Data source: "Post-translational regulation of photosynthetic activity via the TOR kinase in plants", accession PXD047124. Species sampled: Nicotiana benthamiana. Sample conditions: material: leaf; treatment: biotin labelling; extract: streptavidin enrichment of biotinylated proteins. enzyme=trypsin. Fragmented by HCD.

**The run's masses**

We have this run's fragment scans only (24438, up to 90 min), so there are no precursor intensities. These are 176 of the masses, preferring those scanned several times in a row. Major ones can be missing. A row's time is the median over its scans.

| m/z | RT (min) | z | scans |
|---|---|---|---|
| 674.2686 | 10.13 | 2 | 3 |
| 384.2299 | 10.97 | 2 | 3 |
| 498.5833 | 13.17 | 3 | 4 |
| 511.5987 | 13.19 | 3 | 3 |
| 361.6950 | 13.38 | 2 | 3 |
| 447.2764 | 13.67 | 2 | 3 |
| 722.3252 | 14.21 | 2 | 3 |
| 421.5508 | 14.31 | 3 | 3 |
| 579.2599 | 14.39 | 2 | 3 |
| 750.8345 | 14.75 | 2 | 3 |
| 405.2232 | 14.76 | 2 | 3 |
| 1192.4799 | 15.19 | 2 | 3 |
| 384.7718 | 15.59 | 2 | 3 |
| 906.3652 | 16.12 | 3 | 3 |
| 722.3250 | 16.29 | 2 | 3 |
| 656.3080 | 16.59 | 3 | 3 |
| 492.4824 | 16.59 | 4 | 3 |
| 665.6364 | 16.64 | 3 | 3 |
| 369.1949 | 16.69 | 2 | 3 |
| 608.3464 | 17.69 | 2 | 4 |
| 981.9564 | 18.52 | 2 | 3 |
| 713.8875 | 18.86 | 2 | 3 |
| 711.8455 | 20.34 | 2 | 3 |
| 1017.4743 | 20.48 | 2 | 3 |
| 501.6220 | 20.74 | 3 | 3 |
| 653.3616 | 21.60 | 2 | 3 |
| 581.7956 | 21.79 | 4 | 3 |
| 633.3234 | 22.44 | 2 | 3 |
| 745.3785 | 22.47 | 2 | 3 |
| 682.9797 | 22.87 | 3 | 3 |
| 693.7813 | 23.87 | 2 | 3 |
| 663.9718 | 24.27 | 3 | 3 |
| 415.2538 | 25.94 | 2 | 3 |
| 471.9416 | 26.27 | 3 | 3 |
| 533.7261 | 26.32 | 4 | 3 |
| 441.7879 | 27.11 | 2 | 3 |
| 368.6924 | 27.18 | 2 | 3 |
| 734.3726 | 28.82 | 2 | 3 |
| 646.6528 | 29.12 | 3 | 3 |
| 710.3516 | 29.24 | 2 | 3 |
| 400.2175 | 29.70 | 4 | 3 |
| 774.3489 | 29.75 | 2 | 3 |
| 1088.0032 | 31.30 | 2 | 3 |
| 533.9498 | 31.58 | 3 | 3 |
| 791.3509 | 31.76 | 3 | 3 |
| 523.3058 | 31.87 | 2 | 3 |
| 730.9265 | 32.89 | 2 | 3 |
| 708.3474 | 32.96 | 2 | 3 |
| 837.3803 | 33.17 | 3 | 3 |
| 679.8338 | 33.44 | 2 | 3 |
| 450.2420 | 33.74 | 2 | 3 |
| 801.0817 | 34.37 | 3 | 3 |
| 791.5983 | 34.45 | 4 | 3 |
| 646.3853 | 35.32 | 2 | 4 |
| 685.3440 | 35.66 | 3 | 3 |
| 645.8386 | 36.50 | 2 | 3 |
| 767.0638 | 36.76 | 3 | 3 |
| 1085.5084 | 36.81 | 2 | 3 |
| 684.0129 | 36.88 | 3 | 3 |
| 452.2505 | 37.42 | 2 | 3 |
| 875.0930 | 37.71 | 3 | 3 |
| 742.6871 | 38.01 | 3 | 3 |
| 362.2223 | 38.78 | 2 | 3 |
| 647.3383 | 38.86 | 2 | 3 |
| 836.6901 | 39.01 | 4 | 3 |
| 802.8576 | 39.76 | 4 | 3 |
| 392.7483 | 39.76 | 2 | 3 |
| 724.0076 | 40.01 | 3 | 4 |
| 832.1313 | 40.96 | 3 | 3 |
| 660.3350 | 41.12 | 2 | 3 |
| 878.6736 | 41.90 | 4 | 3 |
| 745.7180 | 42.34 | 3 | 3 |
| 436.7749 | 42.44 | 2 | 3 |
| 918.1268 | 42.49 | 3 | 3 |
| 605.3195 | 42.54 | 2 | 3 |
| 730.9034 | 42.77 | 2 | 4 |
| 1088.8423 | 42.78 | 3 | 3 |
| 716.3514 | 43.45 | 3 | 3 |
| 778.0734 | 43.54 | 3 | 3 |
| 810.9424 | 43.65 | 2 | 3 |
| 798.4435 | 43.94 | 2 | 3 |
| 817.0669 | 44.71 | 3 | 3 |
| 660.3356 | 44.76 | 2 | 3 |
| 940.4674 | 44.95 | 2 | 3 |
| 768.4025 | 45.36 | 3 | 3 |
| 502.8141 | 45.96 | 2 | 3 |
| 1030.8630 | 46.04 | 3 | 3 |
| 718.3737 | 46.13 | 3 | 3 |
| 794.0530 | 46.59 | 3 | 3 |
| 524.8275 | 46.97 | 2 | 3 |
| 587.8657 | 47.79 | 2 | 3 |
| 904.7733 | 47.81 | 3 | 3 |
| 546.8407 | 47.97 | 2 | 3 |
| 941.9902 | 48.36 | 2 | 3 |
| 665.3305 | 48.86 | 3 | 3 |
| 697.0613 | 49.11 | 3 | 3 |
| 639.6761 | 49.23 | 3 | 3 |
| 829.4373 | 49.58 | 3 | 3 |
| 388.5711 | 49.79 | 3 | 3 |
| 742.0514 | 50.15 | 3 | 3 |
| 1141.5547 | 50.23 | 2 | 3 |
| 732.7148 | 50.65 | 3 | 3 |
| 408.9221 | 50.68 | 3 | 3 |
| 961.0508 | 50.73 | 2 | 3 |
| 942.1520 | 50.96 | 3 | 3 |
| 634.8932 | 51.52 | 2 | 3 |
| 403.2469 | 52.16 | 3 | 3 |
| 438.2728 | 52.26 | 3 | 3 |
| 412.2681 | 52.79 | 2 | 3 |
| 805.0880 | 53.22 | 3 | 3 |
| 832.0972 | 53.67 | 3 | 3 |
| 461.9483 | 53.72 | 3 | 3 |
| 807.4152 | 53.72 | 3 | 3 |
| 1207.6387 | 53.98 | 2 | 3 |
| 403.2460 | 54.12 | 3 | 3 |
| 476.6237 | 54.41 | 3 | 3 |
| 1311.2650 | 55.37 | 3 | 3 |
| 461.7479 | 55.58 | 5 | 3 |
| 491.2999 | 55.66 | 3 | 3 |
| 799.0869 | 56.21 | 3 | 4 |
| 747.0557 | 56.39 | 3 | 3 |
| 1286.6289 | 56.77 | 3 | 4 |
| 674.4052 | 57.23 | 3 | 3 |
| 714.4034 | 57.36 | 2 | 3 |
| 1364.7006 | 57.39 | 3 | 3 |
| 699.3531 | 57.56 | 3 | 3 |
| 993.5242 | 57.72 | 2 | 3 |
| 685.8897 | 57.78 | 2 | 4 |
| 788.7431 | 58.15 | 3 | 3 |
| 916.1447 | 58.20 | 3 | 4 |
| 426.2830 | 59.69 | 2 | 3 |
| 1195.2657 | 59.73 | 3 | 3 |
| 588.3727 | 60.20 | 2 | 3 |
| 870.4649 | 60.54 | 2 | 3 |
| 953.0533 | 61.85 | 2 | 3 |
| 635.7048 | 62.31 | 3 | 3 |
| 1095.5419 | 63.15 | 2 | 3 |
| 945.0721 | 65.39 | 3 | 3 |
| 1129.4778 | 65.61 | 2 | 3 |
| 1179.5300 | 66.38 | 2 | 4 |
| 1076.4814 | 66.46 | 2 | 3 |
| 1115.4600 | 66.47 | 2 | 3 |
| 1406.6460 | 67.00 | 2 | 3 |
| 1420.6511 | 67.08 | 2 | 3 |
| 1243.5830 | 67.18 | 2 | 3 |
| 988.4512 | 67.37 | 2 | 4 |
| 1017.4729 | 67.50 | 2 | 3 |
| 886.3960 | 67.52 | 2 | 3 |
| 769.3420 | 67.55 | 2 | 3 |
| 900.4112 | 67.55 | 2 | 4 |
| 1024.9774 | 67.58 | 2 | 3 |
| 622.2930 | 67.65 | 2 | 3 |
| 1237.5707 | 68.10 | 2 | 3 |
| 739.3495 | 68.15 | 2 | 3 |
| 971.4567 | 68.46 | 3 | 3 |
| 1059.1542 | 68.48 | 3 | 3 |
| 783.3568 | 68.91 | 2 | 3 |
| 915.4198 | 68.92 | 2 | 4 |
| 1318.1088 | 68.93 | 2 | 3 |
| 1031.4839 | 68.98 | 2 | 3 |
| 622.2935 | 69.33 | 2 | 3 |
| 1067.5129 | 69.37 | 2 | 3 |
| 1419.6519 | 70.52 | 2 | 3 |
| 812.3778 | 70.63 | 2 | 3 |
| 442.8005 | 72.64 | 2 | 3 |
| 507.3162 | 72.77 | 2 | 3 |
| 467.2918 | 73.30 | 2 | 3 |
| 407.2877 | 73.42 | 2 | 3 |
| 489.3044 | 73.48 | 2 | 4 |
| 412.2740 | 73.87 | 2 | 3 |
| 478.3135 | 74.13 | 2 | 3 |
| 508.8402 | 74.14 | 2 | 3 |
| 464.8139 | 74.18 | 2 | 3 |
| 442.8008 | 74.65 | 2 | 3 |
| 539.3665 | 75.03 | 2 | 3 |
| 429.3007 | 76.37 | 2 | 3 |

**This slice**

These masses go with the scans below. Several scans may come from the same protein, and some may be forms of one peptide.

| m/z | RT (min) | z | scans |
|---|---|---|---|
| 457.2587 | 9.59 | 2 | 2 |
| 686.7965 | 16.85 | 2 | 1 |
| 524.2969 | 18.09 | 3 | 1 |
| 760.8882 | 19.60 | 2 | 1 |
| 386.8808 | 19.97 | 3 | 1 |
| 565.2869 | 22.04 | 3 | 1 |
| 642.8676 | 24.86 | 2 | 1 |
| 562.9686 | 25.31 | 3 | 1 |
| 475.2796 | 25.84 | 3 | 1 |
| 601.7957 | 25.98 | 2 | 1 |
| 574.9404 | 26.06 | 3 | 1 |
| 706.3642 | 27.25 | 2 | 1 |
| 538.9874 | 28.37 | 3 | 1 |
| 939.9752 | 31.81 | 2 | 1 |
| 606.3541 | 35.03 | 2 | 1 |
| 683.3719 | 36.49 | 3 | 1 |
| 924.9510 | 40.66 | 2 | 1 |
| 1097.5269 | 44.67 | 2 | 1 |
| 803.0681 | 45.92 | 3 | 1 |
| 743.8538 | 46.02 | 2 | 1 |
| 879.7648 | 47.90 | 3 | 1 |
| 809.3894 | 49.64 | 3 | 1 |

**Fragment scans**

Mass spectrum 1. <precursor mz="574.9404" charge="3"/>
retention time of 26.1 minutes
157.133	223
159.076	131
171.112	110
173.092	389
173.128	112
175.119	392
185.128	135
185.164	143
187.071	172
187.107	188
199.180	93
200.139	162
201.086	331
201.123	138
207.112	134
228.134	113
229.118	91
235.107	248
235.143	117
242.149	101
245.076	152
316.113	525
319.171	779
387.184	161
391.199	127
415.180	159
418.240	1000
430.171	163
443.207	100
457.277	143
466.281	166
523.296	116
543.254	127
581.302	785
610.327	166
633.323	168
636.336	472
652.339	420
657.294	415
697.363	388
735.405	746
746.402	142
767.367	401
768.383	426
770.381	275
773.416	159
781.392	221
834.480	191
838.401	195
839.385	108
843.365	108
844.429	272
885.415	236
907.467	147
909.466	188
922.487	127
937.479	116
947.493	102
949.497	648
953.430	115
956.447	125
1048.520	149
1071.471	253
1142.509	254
Peaks accounted for: 418.240 = y4 | 581.302 = y5 | 319.171 = y3 | 652.339 = y6 | 657.294 = b5 | 767.367 = y7 | 175.119 = y1 | 770.381 = b6 | 1142.509 = b10 | 1071.471 = b9 | 885.415 = b7 | 838.401 = y8 | 430.171 = b3 | 543.254 = b4 | 391.199 = AYVG internal | 956.447 = b8 | 953.430 = y9 | 443.207 = b7++
Putative IDs:
1. YEHLNIDADAYVGSR (almost certain)
Probable co-eluting peptide: AEDVVSSMLAK/2 at m/z 575.29, with 201.086 = b2 | 316.113 = b3 | 415.180 = b4 | 636.336 = y6 | 735.405 = y7 | 949.497 = y9

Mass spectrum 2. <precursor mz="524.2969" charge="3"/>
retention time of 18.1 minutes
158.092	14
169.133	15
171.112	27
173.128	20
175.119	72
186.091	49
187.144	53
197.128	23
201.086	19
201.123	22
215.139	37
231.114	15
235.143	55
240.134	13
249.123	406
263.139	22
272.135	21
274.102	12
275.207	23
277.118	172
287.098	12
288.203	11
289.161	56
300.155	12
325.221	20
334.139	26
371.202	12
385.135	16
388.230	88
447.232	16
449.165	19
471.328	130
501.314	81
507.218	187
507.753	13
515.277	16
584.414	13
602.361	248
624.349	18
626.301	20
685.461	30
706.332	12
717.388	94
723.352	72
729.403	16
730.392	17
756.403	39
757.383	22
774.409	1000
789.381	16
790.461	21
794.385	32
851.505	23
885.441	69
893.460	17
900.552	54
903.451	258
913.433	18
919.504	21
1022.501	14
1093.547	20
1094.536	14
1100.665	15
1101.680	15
Peaks accounted for: 471.328 = y4 | 900.552 = y8 | 685.461 = y6 | 171.112 = b2 | 275.207 = y2 | 729.403 = y14++ | 1100.665 = y10 | 584.414 = y5
Putative IDs:
1. LGNDASISQTIPVKK (highly likely)

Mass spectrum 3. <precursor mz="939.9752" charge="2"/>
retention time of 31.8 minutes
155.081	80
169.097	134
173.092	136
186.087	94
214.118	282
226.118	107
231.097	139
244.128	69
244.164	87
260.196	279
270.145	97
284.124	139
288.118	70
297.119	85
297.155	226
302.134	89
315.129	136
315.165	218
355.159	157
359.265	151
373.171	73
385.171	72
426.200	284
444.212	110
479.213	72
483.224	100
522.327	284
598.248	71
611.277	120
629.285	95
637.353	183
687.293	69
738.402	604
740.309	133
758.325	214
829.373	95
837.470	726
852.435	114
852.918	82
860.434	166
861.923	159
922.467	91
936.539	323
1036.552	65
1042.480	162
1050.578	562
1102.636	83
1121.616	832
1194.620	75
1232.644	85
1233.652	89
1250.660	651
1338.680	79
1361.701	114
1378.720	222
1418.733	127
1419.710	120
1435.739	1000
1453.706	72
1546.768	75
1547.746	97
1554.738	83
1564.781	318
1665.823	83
Peaks accounted for: 1435.739 = y13 | 1121.616 = y10 | 837.470 = y7 | 1250.660 = y11 | 738.402 = y6 | 1050.578 = y9 | 936.539 = y8 | 1564.781 = y14 | 426.200 = b5-H2O | 522.327 = y4 | 214.118 = b3 | 260.196 = y2 | 297.155 = b4-H2O | 1378.720 = y12 | 315.165 = b4 | 758.325 = b8 | 637.353 = y5 | 1042.480 = b11 | 359.265 = y3 | 231.097 = TE internal | 284.124 = ATE-H2O internal | 173.092 = AT internal | 315.129 = EGQ internal | 611.277 = b7-H2O | 1361.701 = y12-NH3 | 444.212 = b5 | 226.118 = AAT-H2O internal | 1547.746 = y14-NH3 | 629.285 = b7 | 829.373 = b9 | 186.087 = GQ internal | 1233.652 = y11-H2O 13C | 302.134 = ATE internal | 297.119 = EGQ-H2O internal | 1232.644 = y11-H2O | 1665.823 = y15 | 155.081 = AT-H2O internal | 1546.768 = y14-H2O | 373.171 = AATE internal | 479.213 = VTDY internal | 288.118 = TEG internal | 244.128 = AAT internal
Putative IDs:
1. AAATEGQEANVVTDYVLK (almost certain)

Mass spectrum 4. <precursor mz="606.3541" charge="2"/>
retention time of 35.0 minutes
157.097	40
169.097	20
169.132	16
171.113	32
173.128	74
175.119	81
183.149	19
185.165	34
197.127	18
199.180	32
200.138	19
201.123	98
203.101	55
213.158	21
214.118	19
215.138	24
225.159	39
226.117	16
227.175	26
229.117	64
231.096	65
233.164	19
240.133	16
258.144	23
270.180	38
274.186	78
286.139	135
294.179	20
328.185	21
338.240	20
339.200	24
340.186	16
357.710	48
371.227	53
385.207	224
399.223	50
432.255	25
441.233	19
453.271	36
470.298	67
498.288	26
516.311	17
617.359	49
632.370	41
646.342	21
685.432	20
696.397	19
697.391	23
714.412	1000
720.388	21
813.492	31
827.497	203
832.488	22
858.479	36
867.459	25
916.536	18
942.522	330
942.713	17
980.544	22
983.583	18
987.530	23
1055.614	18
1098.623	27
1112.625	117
Peaks accounted for: 714.412 = y6 | 942.522 = y8 | 385.207 = b4 | 827.497 = y7 | 286.139 = GID internal | 1112.625 = y10 | 201.123 = ID-CO internal | 175.119 = y1 | 274.186 = y2 | 470.298 = a5 | 229.117 = ID internal | 399.223 = GIDL internal | 617.359 = y5 | 357.710 = y6++ | 157.097 = b2 | 270.180 = b3 | 171.113 = GI internal | 498.288 = b5 | 215.138 = TI internal | 697.391 = y6-NH3 | 441.233 = PTIE internal | 696.397 = b7 | 1055.614 = y9 | 197.127 = TI-H2O internal | 516.311 = y4
Putative IDs:
1. VGIDLPTIEVR (more likely than not)
2. VGLDLPTIEVR (less likely)

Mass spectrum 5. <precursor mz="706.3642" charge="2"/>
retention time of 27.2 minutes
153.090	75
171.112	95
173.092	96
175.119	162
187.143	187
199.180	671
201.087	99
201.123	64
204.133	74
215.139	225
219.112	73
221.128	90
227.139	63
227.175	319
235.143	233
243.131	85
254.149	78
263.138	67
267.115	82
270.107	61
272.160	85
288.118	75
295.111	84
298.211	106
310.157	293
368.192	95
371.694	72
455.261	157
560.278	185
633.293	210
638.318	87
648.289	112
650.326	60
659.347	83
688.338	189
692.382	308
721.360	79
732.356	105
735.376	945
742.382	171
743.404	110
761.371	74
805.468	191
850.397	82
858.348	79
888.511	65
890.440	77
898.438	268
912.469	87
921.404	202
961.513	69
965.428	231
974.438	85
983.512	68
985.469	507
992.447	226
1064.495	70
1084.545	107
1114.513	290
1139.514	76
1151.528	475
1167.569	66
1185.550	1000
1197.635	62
Peaks accounted for: 1185.550 = y10 | 735.376 = y6 | 199.180 = a2 | 985.469 = y8 | 227.175 = b2 | 1114.513 = y9 | 898.438 = y7 | 175.119 = y1 | 298.211 = b3 | 201.087 = AE internal | 173.092 = AE-CO internal | 368.192 = y6++ | 638.318 = y5 | 288.118 = AES internal | 270.107 = AES-H2O internal
Putative IDs:
1. LIAESYPFQTSR (almost certain)

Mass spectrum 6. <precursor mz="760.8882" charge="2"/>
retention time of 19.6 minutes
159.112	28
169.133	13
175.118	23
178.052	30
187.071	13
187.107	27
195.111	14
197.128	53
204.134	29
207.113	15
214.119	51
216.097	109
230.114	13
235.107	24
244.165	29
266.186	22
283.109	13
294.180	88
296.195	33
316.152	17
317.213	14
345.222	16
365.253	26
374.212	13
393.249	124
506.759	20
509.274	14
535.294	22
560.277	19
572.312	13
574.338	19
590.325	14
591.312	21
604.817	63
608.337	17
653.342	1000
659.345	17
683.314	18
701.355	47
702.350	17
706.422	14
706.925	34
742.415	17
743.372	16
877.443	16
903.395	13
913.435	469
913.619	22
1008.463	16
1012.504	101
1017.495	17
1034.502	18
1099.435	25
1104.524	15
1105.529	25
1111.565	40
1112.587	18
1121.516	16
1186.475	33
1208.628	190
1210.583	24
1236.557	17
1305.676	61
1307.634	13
Peaks accounted for: 653.342 = y12++ | 913.435 = y8 | 1208.628 = y11 | 393.249 = PPVV internal | 216.097 = b2 | 1012.504 = y9 | 294.180 = PPV internal | 604.817 = y11++ | 1305.676 = y12 | 197.128 = PV internal | 214.119 = VN internal | 701.355 = y6 | 1111.565 = y10 | 296.195 = PVV internal | 159.112 = SV-CO internal | 187.107 = SV internal | 175.118 = y1 | 591.312 = b6-NH3 | 506.759 = y9++ | 316.152 = ESV internal | 608.337 = b6 | 509.274 = b5 | 590.325 = b6-H2O | 195.111 = PP internal | 169.133 = PV-CO internal | 572.312 = y5
Putative IDs:
1. TNPPVVPDESVNPR (almost certain)

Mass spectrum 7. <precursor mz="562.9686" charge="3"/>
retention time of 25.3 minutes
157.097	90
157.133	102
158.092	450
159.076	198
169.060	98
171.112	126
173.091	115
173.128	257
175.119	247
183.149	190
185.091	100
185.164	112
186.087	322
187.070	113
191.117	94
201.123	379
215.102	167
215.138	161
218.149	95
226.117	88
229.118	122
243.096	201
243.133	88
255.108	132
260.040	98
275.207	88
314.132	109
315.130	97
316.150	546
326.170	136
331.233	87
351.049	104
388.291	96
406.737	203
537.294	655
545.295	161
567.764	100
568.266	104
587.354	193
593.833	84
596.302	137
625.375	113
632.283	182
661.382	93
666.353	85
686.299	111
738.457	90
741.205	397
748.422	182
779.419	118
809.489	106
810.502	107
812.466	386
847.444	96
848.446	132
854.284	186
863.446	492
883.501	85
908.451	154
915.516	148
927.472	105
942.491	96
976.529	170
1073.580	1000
Peaks accounted for: 1073.580 = y10 | 537.294 = y10++ | 316.150 = SID internal | 863.446 = y8 | 158.092 = a2 | 186.087 = b2 | 748.422 = y7 | 976.529 = y9 | 596.302 = b6-H2O | 326.170 = DIP internal | 255.108 = b3-H2O | 169.060 = b2-NH3 | 388.291 = y3 | 661.382 = y6 | 275.207 = y2 | 593.833 = y11++
Putative IDs:
1. NASIDIPLDSSADLKK (almost certain)

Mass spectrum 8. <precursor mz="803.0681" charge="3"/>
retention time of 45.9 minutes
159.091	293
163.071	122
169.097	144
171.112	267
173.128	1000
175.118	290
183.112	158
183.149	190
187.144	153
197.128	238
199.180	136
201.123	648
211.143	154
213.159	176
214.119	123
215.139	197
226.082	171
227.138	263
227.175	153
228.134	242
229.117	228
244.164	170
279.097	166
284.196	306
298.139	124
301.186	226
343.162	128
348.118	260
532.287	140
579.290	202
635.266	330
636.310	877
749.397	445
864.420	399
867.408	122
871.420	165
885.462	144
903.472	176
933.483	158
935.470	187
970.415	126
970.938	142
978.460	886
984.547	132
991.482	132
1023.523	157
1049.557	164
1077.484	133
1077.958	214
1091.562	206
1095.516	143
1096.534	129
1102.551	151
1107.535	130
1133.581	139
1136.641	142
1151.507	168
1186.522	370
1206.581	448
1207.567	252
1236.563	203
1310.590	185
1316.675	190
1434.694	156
Peaks accounted for: 978.460 = y8 | 636.310 = y5 | 1206.581 = y10 | 749.397 = y6 | 864.420 = y7 | 284.196 = b3 | 175.118 = y1 | 171.112 = b2 | 1091.562 = y9 | 579.290 = y4 | 1434.694 = y12 | 1102.551 = b12 | 885.462 = b10-NH3 | 343.162 = DIN internal | 214.119 = AAA internal
Putative IDs:
1. GLLFGSQGAAAEVDINDLGFQER (almost certain)

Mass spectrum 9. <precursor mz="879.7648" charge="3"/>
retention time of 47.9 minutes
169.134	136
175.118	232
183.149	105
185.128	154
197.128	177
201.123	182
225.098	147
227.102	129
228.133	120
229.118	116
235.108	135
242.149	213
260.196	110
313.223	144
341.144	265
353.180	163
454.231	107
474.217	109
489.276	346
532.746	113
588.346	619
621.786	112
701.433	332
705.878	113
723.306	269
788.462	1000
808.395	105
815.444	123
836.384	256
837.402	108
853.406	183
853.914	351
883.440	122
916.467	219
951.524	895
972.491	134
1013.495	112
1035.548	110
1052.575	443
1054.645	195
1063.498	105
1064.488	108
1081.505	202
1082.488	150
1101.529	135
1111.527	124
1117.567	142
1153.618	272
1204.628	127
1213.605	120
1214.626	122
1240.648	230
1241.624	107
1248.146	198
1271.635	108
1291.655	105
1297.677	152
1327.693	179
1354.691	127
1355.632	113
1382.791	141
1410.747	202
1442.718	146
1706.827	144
Peaks accounted for: 788.462 = y7 | 951.524 = y8 | 588.346 = y5 | 1052.575 = y9 | 489.276 = y4 | 701.433 = y6 | 1153.618 = y10 | 723.306 = b6 | 836.384 = b7 | 175.118 = y1 | 1240.648 = y11 | 1081.505 = b10 | 201.123 = IS internal | 1327.693 = y12 | 185.128 = b2 | 1442.718 = y13 | 229.118 = LD internal | 1013.495 = y19-NH3++ | 1035.548 = y9-NH3 | 808.395 = a7
Putative IDs:
1. ALFM[Oxidation]DEISTGLDSSTTYSIVNSLR isolated at M+1 (almost certain)

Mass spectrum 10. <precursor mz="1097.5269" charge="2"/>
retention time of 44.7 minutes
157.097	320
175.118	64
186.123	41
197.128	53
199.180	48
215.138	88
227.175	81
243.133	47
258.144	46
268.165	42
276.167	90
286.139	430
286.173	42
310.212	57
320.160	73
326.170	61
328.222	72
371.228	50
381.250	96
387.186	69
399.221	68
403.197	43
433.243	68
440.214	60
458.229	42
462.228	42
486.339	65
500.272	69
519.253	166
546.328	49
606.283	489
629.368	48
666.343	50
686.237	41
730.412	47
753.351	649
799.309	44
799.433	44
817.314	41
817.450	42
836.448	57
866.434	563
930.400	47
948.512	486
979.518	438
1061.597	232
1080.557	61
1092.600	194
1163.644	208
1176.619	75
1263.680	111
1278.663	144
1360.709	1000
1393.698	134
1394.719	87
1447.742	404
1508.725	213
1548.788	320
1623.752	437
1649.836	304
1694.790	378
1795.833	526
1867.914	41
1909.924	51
Peaks accounted for: 753.351 = y7 | 866.434 = y8 | 1795.833 = y17 | 606.283 = y6 | 979.518 = y9 | 1623.752 = y15 | 286.139 = b3 | 1694.790 = y16 | 157.097 = b2 | 1508.725 = y14 | 1163.644 = y11 | 1092.600 = y10 | 519.253 = y5 | 1278.663 = y12 | 1393.698 = y13 | 276.167 = y2 | 215.138 = IT internal | 500.272 = b5 | 399.221 = b4 | 175.118 = y1 | 197.128 = IT-H2O internal | 371.228 = a4 | 243.133 = EI internal | 258.144 = a3 | 286.173 = ITA internal | 462.228 = y4 | 268.165 = ITA-H2O internal
Putative IDs:
1. GVEITADDDDALLLFSGGETR (almost certain)
Probable co-eluting peptide: LLTAFTTSPSDIPYSDVVLR/2 at m/z 1098.08, with 227.175 = b2 | 328.222 = b3 | 486.339 = y4 | 546.328 = b5 | 948.512 = y8 | 1061.597 = y9 | 1176.619 = y10 | 1360.709 = y12 | 1447.742 = y13 | 1548.788 = y14 | 1649.836 = y15

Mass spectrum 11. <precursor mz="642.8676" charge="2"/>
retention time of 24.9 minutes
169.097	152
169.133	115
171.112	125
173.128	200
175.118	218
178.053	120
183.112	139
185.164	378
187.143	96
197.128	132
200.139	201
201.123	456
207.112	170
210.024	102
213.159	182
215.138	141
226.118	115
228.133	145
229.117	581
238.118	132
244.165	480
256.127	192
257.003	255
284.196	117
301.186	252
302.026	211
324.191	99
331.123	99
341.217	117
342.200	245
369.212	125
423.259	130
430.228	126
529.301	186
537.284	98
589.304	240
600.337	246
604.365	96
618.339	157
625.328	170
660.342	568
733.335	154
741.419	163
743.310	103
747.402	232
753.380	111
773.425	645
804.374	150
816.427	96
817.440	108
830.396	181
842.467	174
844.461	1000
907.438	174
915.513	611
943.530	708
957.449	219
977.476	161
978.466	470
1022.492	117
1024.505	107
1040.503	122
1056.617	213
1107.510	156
Peaks accounted for: 844.461 = y8 | 943.530 = y9 | 773.425 = y7 | 229.117 = b2 | 660.342 = y6 | 201.123 = a2 | 342.200 = b3 | 589.304 = y5 | 175.118 = y1 | 1056.617 = y10 | 423.259 = b4-H2O | 284.196 = IVA internal | 324.191 = b3-H2O
Putative IDs:
1. EVIVALANSNVR (almost certain)

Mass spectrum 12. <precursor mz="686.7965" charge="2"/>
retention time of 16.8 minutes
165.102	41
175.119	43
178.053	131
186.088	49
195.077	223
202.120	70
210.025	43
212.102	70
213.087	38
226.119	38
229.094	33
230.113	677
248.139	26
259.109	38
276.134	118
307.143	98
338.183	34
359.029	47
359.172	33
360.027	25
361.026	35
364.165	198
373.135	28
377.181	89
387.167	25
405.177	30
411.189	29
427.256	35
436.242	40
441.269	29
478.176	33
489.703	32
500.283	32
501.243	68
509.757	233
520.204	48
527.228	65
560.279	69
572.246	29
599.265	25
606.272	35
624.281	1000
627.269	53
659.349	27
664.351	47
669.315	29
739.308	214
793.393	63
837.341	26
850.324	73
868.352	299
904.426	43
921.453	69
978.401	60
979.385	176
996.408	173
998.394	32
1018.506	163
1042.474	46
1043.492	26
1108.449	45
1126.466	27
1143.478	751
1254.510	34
Peaks accounted for: 624.281 = y5 | 1143.478 = y9 | 230.113 = b2 | 868.352 = y7 | 739.308 = y6 | 364.165 = y3 | 979.385 = y8-NH3 | 996.408 = y8 | 276.134 = QF internal | 307.143 = y2 | 377.181 = b3 | 212.102 = b2-H2O | 202.120 = a2 | 527.228 = y4 | 978.401 = y8-H2O | 627.269 = y10-H2O++ | 520.204 = FQED internal | 213.087 = b2-NH3 | 1254.510 = y10-NH3 | 359.172 = b3-H2O | 478.176 = PYGC[Carbamidomethyl] internal | 489.703 = y8-H2O++ | 405.177 = FQE internal | 572.246 = y9++ | 373.135 = QED internal | 248.139 = QF-CO internal | 387.167 = FQE-H2O internal
Putative IDs:
1. TQFQEDPYGC[Carbamidomethyl]K (almost certain)

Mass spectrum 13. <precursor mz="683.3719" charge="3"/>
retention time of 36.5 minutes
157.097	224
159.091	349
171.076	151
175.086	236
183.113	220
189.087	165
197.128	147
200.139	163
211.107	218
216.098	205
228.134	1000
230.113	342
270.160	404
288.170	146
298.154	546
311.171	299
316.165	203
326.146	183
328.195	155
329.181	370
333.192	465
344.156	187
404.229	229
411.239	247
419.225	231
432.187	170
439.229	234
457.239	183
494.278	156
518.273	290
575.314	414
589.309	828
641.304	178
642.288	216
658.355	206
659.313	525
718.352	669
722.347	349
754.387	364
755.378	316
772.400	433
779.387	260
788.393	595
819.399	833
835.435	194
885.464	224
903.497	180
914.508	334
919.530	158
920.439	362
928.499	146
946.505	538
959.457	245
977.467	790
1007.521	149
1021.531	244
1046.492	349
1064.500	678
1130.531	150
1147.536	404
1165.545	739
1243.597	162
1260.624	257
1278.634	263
Peaks accounted for: 946.505 = y20++ | 772.400 = b8 | 575.314 = y7 | 329.181 = b7-H2O++ | 722.347 = y8 | 914.508 = y20-CH4SO++ | 755.378 = b8-NH3 | 419.225 = y5 | 157.097 = b2 | 658.355 = y8-CH4SO | 835.435 = y9 | 1007.521 = y11 | 928.499 = b10
Putative IDs:
1. GVSGAFRPGVLTALM[Oxidation]GVSGAGK (highly likely)

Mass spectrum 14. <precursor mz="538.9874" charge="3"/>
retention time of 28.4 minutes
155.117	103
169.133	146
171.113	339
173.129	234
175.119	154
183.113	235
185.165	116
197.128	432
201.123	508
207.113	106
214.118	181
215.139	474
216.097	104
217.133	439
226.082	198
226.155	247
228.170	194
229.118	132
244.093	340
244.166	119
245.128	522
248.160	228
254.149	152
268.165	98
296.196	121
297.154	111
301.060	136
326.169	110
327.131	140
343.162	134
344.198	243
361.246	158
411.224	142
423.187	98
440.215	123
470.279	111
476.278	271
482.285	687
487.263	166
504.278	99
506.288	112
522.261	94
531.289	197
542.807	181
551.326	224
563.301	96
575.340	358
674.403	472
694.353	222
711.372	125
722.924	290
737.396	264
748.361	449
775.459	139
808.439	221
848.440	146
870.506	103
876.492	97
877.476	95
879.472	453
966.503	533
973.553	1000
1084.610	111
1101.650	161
Peaks accounted for: 973.553 = y9 | 482.285 = y13+++ | 674.403 = y6 | 575.340 = y5 | 171.113 = b2 | 722.924 = y13++ | 344.198 = PFV internal | 248.160 = y2 | 551.326 = y10++ | 542.807 = y10-NH3++ | 1101.650 = y10 | 775.459 = y7 | 1084.610 = y10-NH3 | 268.165 = b3 | 876.492 = y8
Putative IDs:
1. VAPFVKPTTVIDVTK (almost certain)

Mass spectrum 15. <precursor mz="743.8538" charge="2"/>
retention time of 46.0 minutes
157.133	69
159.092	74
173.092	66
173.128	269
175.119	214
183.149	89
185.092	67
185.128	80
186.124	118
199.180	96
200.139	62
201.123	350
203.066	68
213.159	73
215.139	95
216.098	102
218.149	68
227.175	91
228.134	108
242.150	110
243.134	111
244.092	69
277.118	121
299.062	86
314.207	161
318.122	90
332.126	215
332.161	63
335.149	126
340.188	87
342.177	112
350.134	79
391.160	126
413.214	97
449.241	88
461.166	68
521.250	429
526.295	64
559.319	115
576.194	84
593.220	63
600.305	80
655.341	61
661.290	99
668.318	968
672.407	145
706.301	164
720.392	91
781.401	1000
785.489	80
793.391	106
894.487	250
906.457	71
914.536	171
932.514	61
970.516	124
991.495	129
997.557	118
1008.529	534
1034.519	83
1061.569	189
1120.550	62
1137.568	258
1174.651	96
Peaks accounted for: 781.401 = y6 | 668.318 = y5 | 1008.529 = y8 | 521.250 = y4 | 1137.568 = y9 | 894.487 = y7 | 332.126 = b3-H2O | 175.119 = y1 | 706.301 = b6 | 991.495 = y8-NH3 | 335.149 = y2 | 391.160 = FEN internal | 277.118 = FE internal | 228.134 = NL internal | 216.098 = EN-CO internal | 199.180 = LL-CO internal | 227.175 = LL internal | 318.122 = y2-NH3 | 576.194 = b5-NH3 | 350.134 = b3 | 244.092 = EN internal | 203.066 = b2 | 461.166 = b4-H2O | 593.220 = b5 | 200.139 = NL-CO internal | 1120.550 = y9-NH3
Putative IDs:
1. DSFENLLFSVC[Carbamidomethyl]R (almost certain)
Probable co-eluting peptide: TVLIM[Oxidation]ELINNIAK/2 at m/z 744.43, with 201.123 = b2 | 218.149 = y2 | 314.207 = b3 | 559.319 = y5 | 672.407 = y6 | 785.489 = y7 | 914.536 = y8 | 1061.569 = y9 | 1174.651 = y10

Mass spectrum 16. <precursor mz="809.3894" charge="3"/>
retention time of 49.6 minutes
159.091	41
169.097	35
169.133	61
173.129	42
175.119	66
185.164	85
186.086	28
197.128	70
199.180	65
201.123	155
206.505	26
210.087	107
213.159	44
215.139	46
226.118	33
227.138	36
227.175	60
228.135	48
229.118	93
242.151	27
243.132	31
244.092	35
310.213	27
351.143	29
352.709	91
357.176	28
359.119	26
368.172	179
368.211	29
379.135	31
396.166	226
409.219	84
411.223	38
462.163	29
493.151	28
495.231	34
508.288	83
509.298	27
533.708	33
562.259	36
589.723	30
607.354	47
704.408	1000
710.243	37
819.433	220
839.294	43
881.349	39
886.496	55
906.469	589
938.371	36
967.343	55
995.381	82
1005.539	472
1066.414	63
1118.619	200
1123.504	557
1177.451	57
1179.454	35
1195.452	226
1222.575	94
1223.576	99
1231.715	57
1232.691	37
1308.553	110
Peaks accounted for: 704.408 = y6 | 906.469 = y8 | 1005.539 = y9 | 1195.452 = b11 | 819.433 = y7 | 1118.619 = y10 | 201.123 = a2 | 1308.553 = b12 | 229.118 = b2 | 352.709 = y6++ | 185.164 = IV-CO internal | 409.219 = y3 | 508.288 = y4 | 995.381 = b9 | 197.128 = PV internal | 175.119 = y1 | 199.180 = II-CO internal | 1066.414 = b10 | 169.133 = PV-CO internal | 227.175 = II internal | 1231.715 = y11 | 1177.451 = b11-H2O | 607.354 = y5 | 215.139 = EI-CO internal | 213.159 = IV internal | 411.223 = DPVV internal | 244.092 = QD internal | 243.132 = EI internal | 357.176 = b3 | 186.086 = GGA internal | 242.151 = LQ internal | 359.119 = QDD internal
Putative IDs:
1. DLQDDFM[Oxidation]GGAEIIVSDPVVSFR (almost certain)

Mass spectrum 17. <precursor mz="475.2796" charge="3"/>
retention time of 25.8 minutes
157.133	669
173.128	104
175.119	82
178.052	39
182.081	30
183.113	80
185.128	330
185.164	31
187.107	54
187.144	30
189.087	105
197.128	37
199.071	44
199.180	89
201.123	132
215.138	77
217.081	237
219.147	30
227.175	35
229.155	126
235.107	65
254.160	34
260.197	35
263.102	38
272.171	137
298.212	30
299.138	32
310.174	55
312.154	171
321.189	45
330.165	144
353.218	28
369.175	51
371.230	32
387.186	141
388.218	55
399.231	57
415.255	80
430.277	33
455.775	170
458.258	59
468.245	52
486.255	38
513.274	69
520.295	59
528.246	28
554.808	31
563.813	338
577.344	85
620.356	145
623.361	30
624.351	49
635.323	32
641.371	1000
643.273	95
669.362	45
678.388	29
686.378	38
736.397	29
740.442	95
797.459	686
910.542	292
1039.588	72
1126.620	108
Peaks accounted for: 641.371 = y6 | 797.459 = y8 | 157.133 = a2 | 563.813 = y11++ | 185.128 = b2 | 910.542 = y9 | 217.081 = SE internal | 312.154 = ISE-H2O internal | 455.775 = y9++ | 620.356 = y12++ | 330.165 = ISE internal | 387.186 = SELG internal | 201.123 = IS internal | 1126.620 = y11 | 189.087 = SE-CO internal | 173.128 = IS-CO internal | 740.442 = y7 | 199.180 = LI-CO internal | 183.113 = IS-H2O internal | 1039.588 = y10 | 520.295 = y10++ | 399.231 = y8++ | 388.218 = y4 | 624.351 = y6-NH3 | 321.189 = y6++ | 199.071 = SE-H2O internal | 197.128 = VP internal | 227.175 = LI internal | 254.160 = PR internal | 554.808 = y11-H2O++ | 298.212 = b3 | 623.361 = y6-H2O
Putative IDs:
1. ALISELGVPRPGSK (almost certain)

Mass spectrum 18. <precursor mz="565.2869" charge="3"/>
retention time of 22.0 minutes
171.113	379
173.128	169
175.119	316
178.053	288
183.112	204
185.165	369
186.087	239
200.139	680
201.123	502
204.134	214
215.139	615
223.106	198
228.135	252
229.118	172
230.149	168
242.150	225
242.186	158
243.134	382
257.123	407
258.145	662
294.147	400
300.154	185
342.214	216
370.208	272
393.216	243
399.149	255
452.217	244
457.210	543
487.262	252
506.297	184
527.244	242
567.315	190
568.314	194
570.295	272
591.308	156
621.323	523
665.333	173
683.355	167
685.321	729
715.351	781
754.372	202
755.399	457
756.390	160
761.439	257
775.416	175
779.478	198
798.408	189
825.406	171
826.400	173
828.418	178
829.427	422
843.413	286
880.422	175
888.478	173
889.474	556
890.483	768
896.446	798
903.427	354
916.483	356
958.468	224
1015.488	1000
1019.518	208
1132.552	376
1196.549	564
Peaks accounted for: 896.446 = b9 | 685.321 = y5 | 1196.549 = y10 | 457.210 = y3 | 621.323 = y5-CH4SO | 257.123 = b3 | 294.147 = y2 | 1132.552 = y10-CH4SO | 570.295 = y4 | 370.208 = b4 | 393.216 = y3-CH4SO | 342.214 = a4 | 798.408 = y6 | 506.297 = y4-CH4SO | 230.149 = y2-CH4SO
Putative IDs:
1. AANIKPDADIDIYM[Oxidation]K (almost certain)

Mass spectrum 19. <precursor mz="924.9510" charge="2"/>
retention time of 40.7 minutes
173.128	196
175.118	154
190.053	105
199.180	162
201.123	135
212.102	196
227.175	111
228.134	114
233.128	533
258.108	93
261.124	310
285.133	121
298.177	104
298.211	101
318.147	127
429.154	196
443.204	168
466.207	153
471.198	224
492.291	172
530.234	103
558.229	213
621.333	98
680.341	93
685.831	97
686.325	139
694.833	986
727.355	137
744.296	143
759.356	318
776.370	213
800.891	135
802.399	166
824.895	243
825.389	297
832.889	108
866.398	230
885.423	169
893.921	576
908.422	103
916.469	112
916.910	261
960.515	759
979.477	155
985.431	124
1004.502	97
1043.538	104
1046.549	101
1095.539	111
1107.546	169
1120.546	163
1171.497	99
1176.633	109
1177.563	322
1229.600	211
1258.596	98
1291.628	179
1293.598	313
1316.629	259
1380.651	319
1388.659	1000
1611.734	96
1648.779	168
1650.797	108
Peaks accounted for: 1388.659 = y12 | 694.833 = y12++ | 960.515 = y8 | 1177.563 = y10 | 825.389 = y14++ 13C | 824.895 = y14++ | 776.370 = y13++ | 173.128 = a2 | 429.154 = PNGC[Carbamidomethyl] internal | 1291.628 = y11 | 492.291 = y4 | 1648.779 = y14 | 1120.546 = y9 | 175.118 = y1 | 686.325 = y12-NH3++ | 201.123 = b2 | 298.177 = b3 | 621.333 = y5 | 685.831 = y12-H2O++
Putative IDs:
1. SIPYPNGC[Carbamidomethyl]PEIEGLFR (almost certain)

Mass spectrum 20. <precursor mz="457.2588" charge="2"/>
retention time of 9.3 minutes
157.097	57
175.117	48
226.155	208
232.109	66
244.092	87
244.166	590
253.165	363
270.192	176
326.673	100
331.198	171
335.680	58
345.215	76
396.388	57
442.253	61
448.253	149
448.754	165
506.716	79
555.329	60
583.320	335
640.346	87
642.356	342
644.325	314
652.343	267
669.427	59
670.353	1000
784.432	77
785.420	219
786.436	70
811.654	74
Peaks accounted for: 670.353 = b6 | 244.166 = y2 | 253.165 = b2-NH3 | 642.356 = a6 | 583.320 = b5 | 644.325 = y6 | 652.343 = b6-H2O | 226.155 = y2-H2O | 270.192 = b2 | 331.198 = y3 | 448.754 = p-H2O++ 13C | 448.253 = p-H2O++ | 326.673 = b6-H2O++ | 555.329 = a5 | 335.680 = b6++
Putative IDs:
1. IRPSESPK (about even)

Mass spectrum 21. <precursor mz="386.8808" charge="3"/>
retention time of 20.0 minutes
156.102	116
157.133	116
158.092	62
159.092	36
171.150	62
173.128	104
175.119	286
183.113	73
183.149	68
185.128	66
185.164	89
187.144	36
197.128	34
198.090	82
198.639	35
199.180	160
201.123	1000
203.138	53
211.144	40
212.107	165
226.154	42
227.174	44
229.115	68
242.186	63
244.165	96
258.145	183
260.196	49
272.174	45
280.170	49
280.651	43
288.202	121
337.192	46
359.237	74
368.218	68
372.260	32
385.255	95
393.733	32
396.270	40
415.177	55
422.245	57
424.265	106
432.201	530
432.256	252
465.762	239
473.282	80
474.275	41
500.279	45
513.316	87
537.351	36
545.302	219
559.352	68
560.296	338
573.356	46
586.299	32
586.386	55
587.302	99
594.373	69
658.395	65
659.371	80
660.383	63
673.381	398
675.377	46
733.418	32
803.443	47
Peaks accounted for: 201.123 = a2 | 432.201 = y3 | 673.381 = y5 | 560.296 = y4 | 175.119 = y1 | 465.762 = y8++ | 258.145 = ISG internal | 199.180 = II-CO internal | 229.115 = b2 | 242.186 = IK internal | 158.092 = y1-NH3 | 422.245 = y7++ | 415.177 = y3-NH3 | 337.192 = y5++ | 227.174 = II internal | 280.651 = y4++ | 226.154 = KP internal | 393.733 = y6++
Putative IDs:
1. DISGIIKPC[Carbamidomethyl]R (almost certain)

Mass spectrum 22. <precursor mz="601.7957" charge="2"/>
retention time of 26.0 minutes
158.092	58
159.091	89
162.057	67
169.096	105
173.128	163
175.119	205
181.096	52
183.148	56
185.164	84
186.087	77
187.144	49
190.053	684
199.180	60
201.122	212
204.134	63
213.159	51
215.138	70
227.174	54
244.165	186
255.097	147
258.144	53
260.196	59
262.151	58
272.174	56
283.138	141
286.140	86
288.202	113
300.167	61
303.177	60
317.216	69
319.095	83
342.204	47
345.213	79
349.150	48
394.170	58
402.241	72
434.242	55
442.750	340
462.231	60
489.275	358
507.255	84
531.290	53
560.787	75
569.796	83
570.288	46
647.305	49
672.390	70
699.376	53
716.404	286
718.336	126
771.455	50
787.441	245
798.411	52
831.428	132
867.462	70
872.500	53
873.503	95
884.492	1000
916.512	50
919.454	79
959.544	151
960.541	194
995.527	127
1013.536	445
Peaks accounted for: 884.492 = y8 | 190.053 = b1 | 1013.536 = y9 | 489.275 = y4 | 442.750 = y8++ | 716.404 = y6 | 787.441 = y7 | 201.122 = LS internal | 175.119 = y1 | 173.128 = LS-CO internal | 255.097 = b2-CH4SO | 283.138 = PAN internal | 995.527 = y9-H2O | 288.202 = y2 | 169.096 = PA internal | 319.095 = b2 | 569.796 = p-CH4SO++ | 186.087 = AN internal | 402.241 = y3 | 867.462 = y8-NH3 | 162.057 = a1 | 158.092 = y1-NH3 | 434.242 = y8-NH3++ | 699.376 = y6-NH3
Putative IDs:
1. [Acetyl]-M[Oxidation]EPANLSNLR (almost certain)

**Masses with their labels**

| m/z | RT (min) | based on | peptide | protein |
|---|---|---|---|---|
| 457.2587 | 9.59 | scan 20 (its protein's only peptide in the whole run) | IRPSESPK (uncertain) | Protein FREE1 (A0A1S4D9Z5), if the peptide is right (rests on one peptide) |
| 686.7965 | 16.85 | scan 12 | TQFQEDPYGC[Carbamidomethyl]K | Uncharacterized protein C57A10.07 (A0A1S4BVT9) |
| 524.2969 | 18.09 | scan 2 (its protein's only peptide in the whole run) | LGNDASISQTIPVKK | Uncharacterized protein LOC104211372 (A0A1U7V165) (rests on one peptide) |
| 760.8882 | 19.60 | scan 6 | TNPPVVPDESVNPR | Glycosyltransferase (A0A1U7Z0W0) |
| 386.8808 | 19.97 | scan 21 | DISGIIKPC[Carbamidomethyl]R | PDR1 |
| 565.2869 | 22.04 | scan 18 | AANIKPDADIDIYM[Oxidation]K | PDR1 |
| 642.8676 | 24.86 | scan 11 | EVIVALANSNVR | Glycosyltransferase (A0A1U7Z0W0) |
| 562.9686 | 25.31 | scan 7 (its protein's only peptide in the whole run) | NASIDIPLDSSADLKK | Secretory carrier-associated membrane protein (A0A1U7VLV8) (rests on one peptide) |
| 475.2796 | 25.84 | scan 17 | ALISELGVPRPGSK | PDR1 |
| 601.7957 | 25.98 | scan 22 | [Acetyl]-M[Oxidation]EPANLSNLR | PDR1 |
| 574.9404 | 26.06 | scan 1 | YEHLNIDADAYVGSR | PDR1 |
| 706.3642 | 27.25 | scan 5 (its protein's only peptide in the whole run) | LIAESYPFQTSR | Molybdenum cofactor sulfurase-like (A0A1U7WZK9) (rests on one peptide) |
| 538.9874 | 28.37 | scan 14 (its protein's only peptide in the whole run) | VAPFVKPTTVIDVTK | Uncharacterized membrane protein At1g16860-like (A0A1U7X2H6) (rests on one peptide) |
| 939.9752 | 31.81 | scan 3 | AAATEGQEANVVTDYVLK | PDR1 |
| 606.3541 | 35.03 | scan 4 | VGIDLPTIEVR (I or L uncertain) | PDR1 |
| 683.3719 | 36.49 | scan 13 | GVSGAFRPGVLTALM[Oxidation]GVSGAGK | PDR1 |
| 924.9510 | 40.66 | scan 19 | SIPYPNGC[Carbamidomethyl]PEIEGLFR | Uncharacterized protein C57A10.07 (A0A1S4BVT9) |
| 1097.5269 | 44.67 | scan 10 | GVEITADDDDALLLFSGGETR | Uncharacterized protein C57A10.07 (A0A1S4BVT9) |
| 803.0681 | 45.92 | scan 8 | GLLFGSQGAAAEVDINDLGFQER | PDR1 |
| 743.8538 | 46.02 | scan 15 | DSFENLLFSVC[Carbamidomethyl]R | Uncharacterized protein C57A10.07 (A0A1S4BVT9) |
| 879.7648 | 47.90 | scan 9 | ALFM[Oxidation]DEISTGLDSSTTYSIVNSLR isolated at M+1 | PDR1 |
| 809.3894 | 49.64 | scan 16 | DLQDDFM[Oxidation]GGAEIIVSDPVVSFR | Elongation factor 2 (A0A1U7YHJ7) |

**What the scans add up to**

- Scans 1, 3, 4, 8, 9, 13, 17, 18, 21 and 22: 10 peptides of Pleiotropic drug resistance protein 1 (PDR1, Q76CU2, Nicotiana tabacum). These scans cover residues 1-10, 68-90, 119-144, 179-188, 281-313, 353-376, 867-888 and 1135-1148 of its 1434 residues.
- Scans 6 and 11: 2 peptides of Glycosyltransferase (LOC104250146, A0A1U7Z0W0, Nicotiana sylvestris). These scans cover residues 128-141 and 154-165 of its 425 residues.
- Scans 10, 12, 15 and 19: 4 peptides of Uncharacterized protein C57A10.07 (LOC107812407, A0A1S4BVT9, Nicotiana tabacum). These scans cover residues 157-177, 217-228, 291-301 and 317-332 of its 346 residues.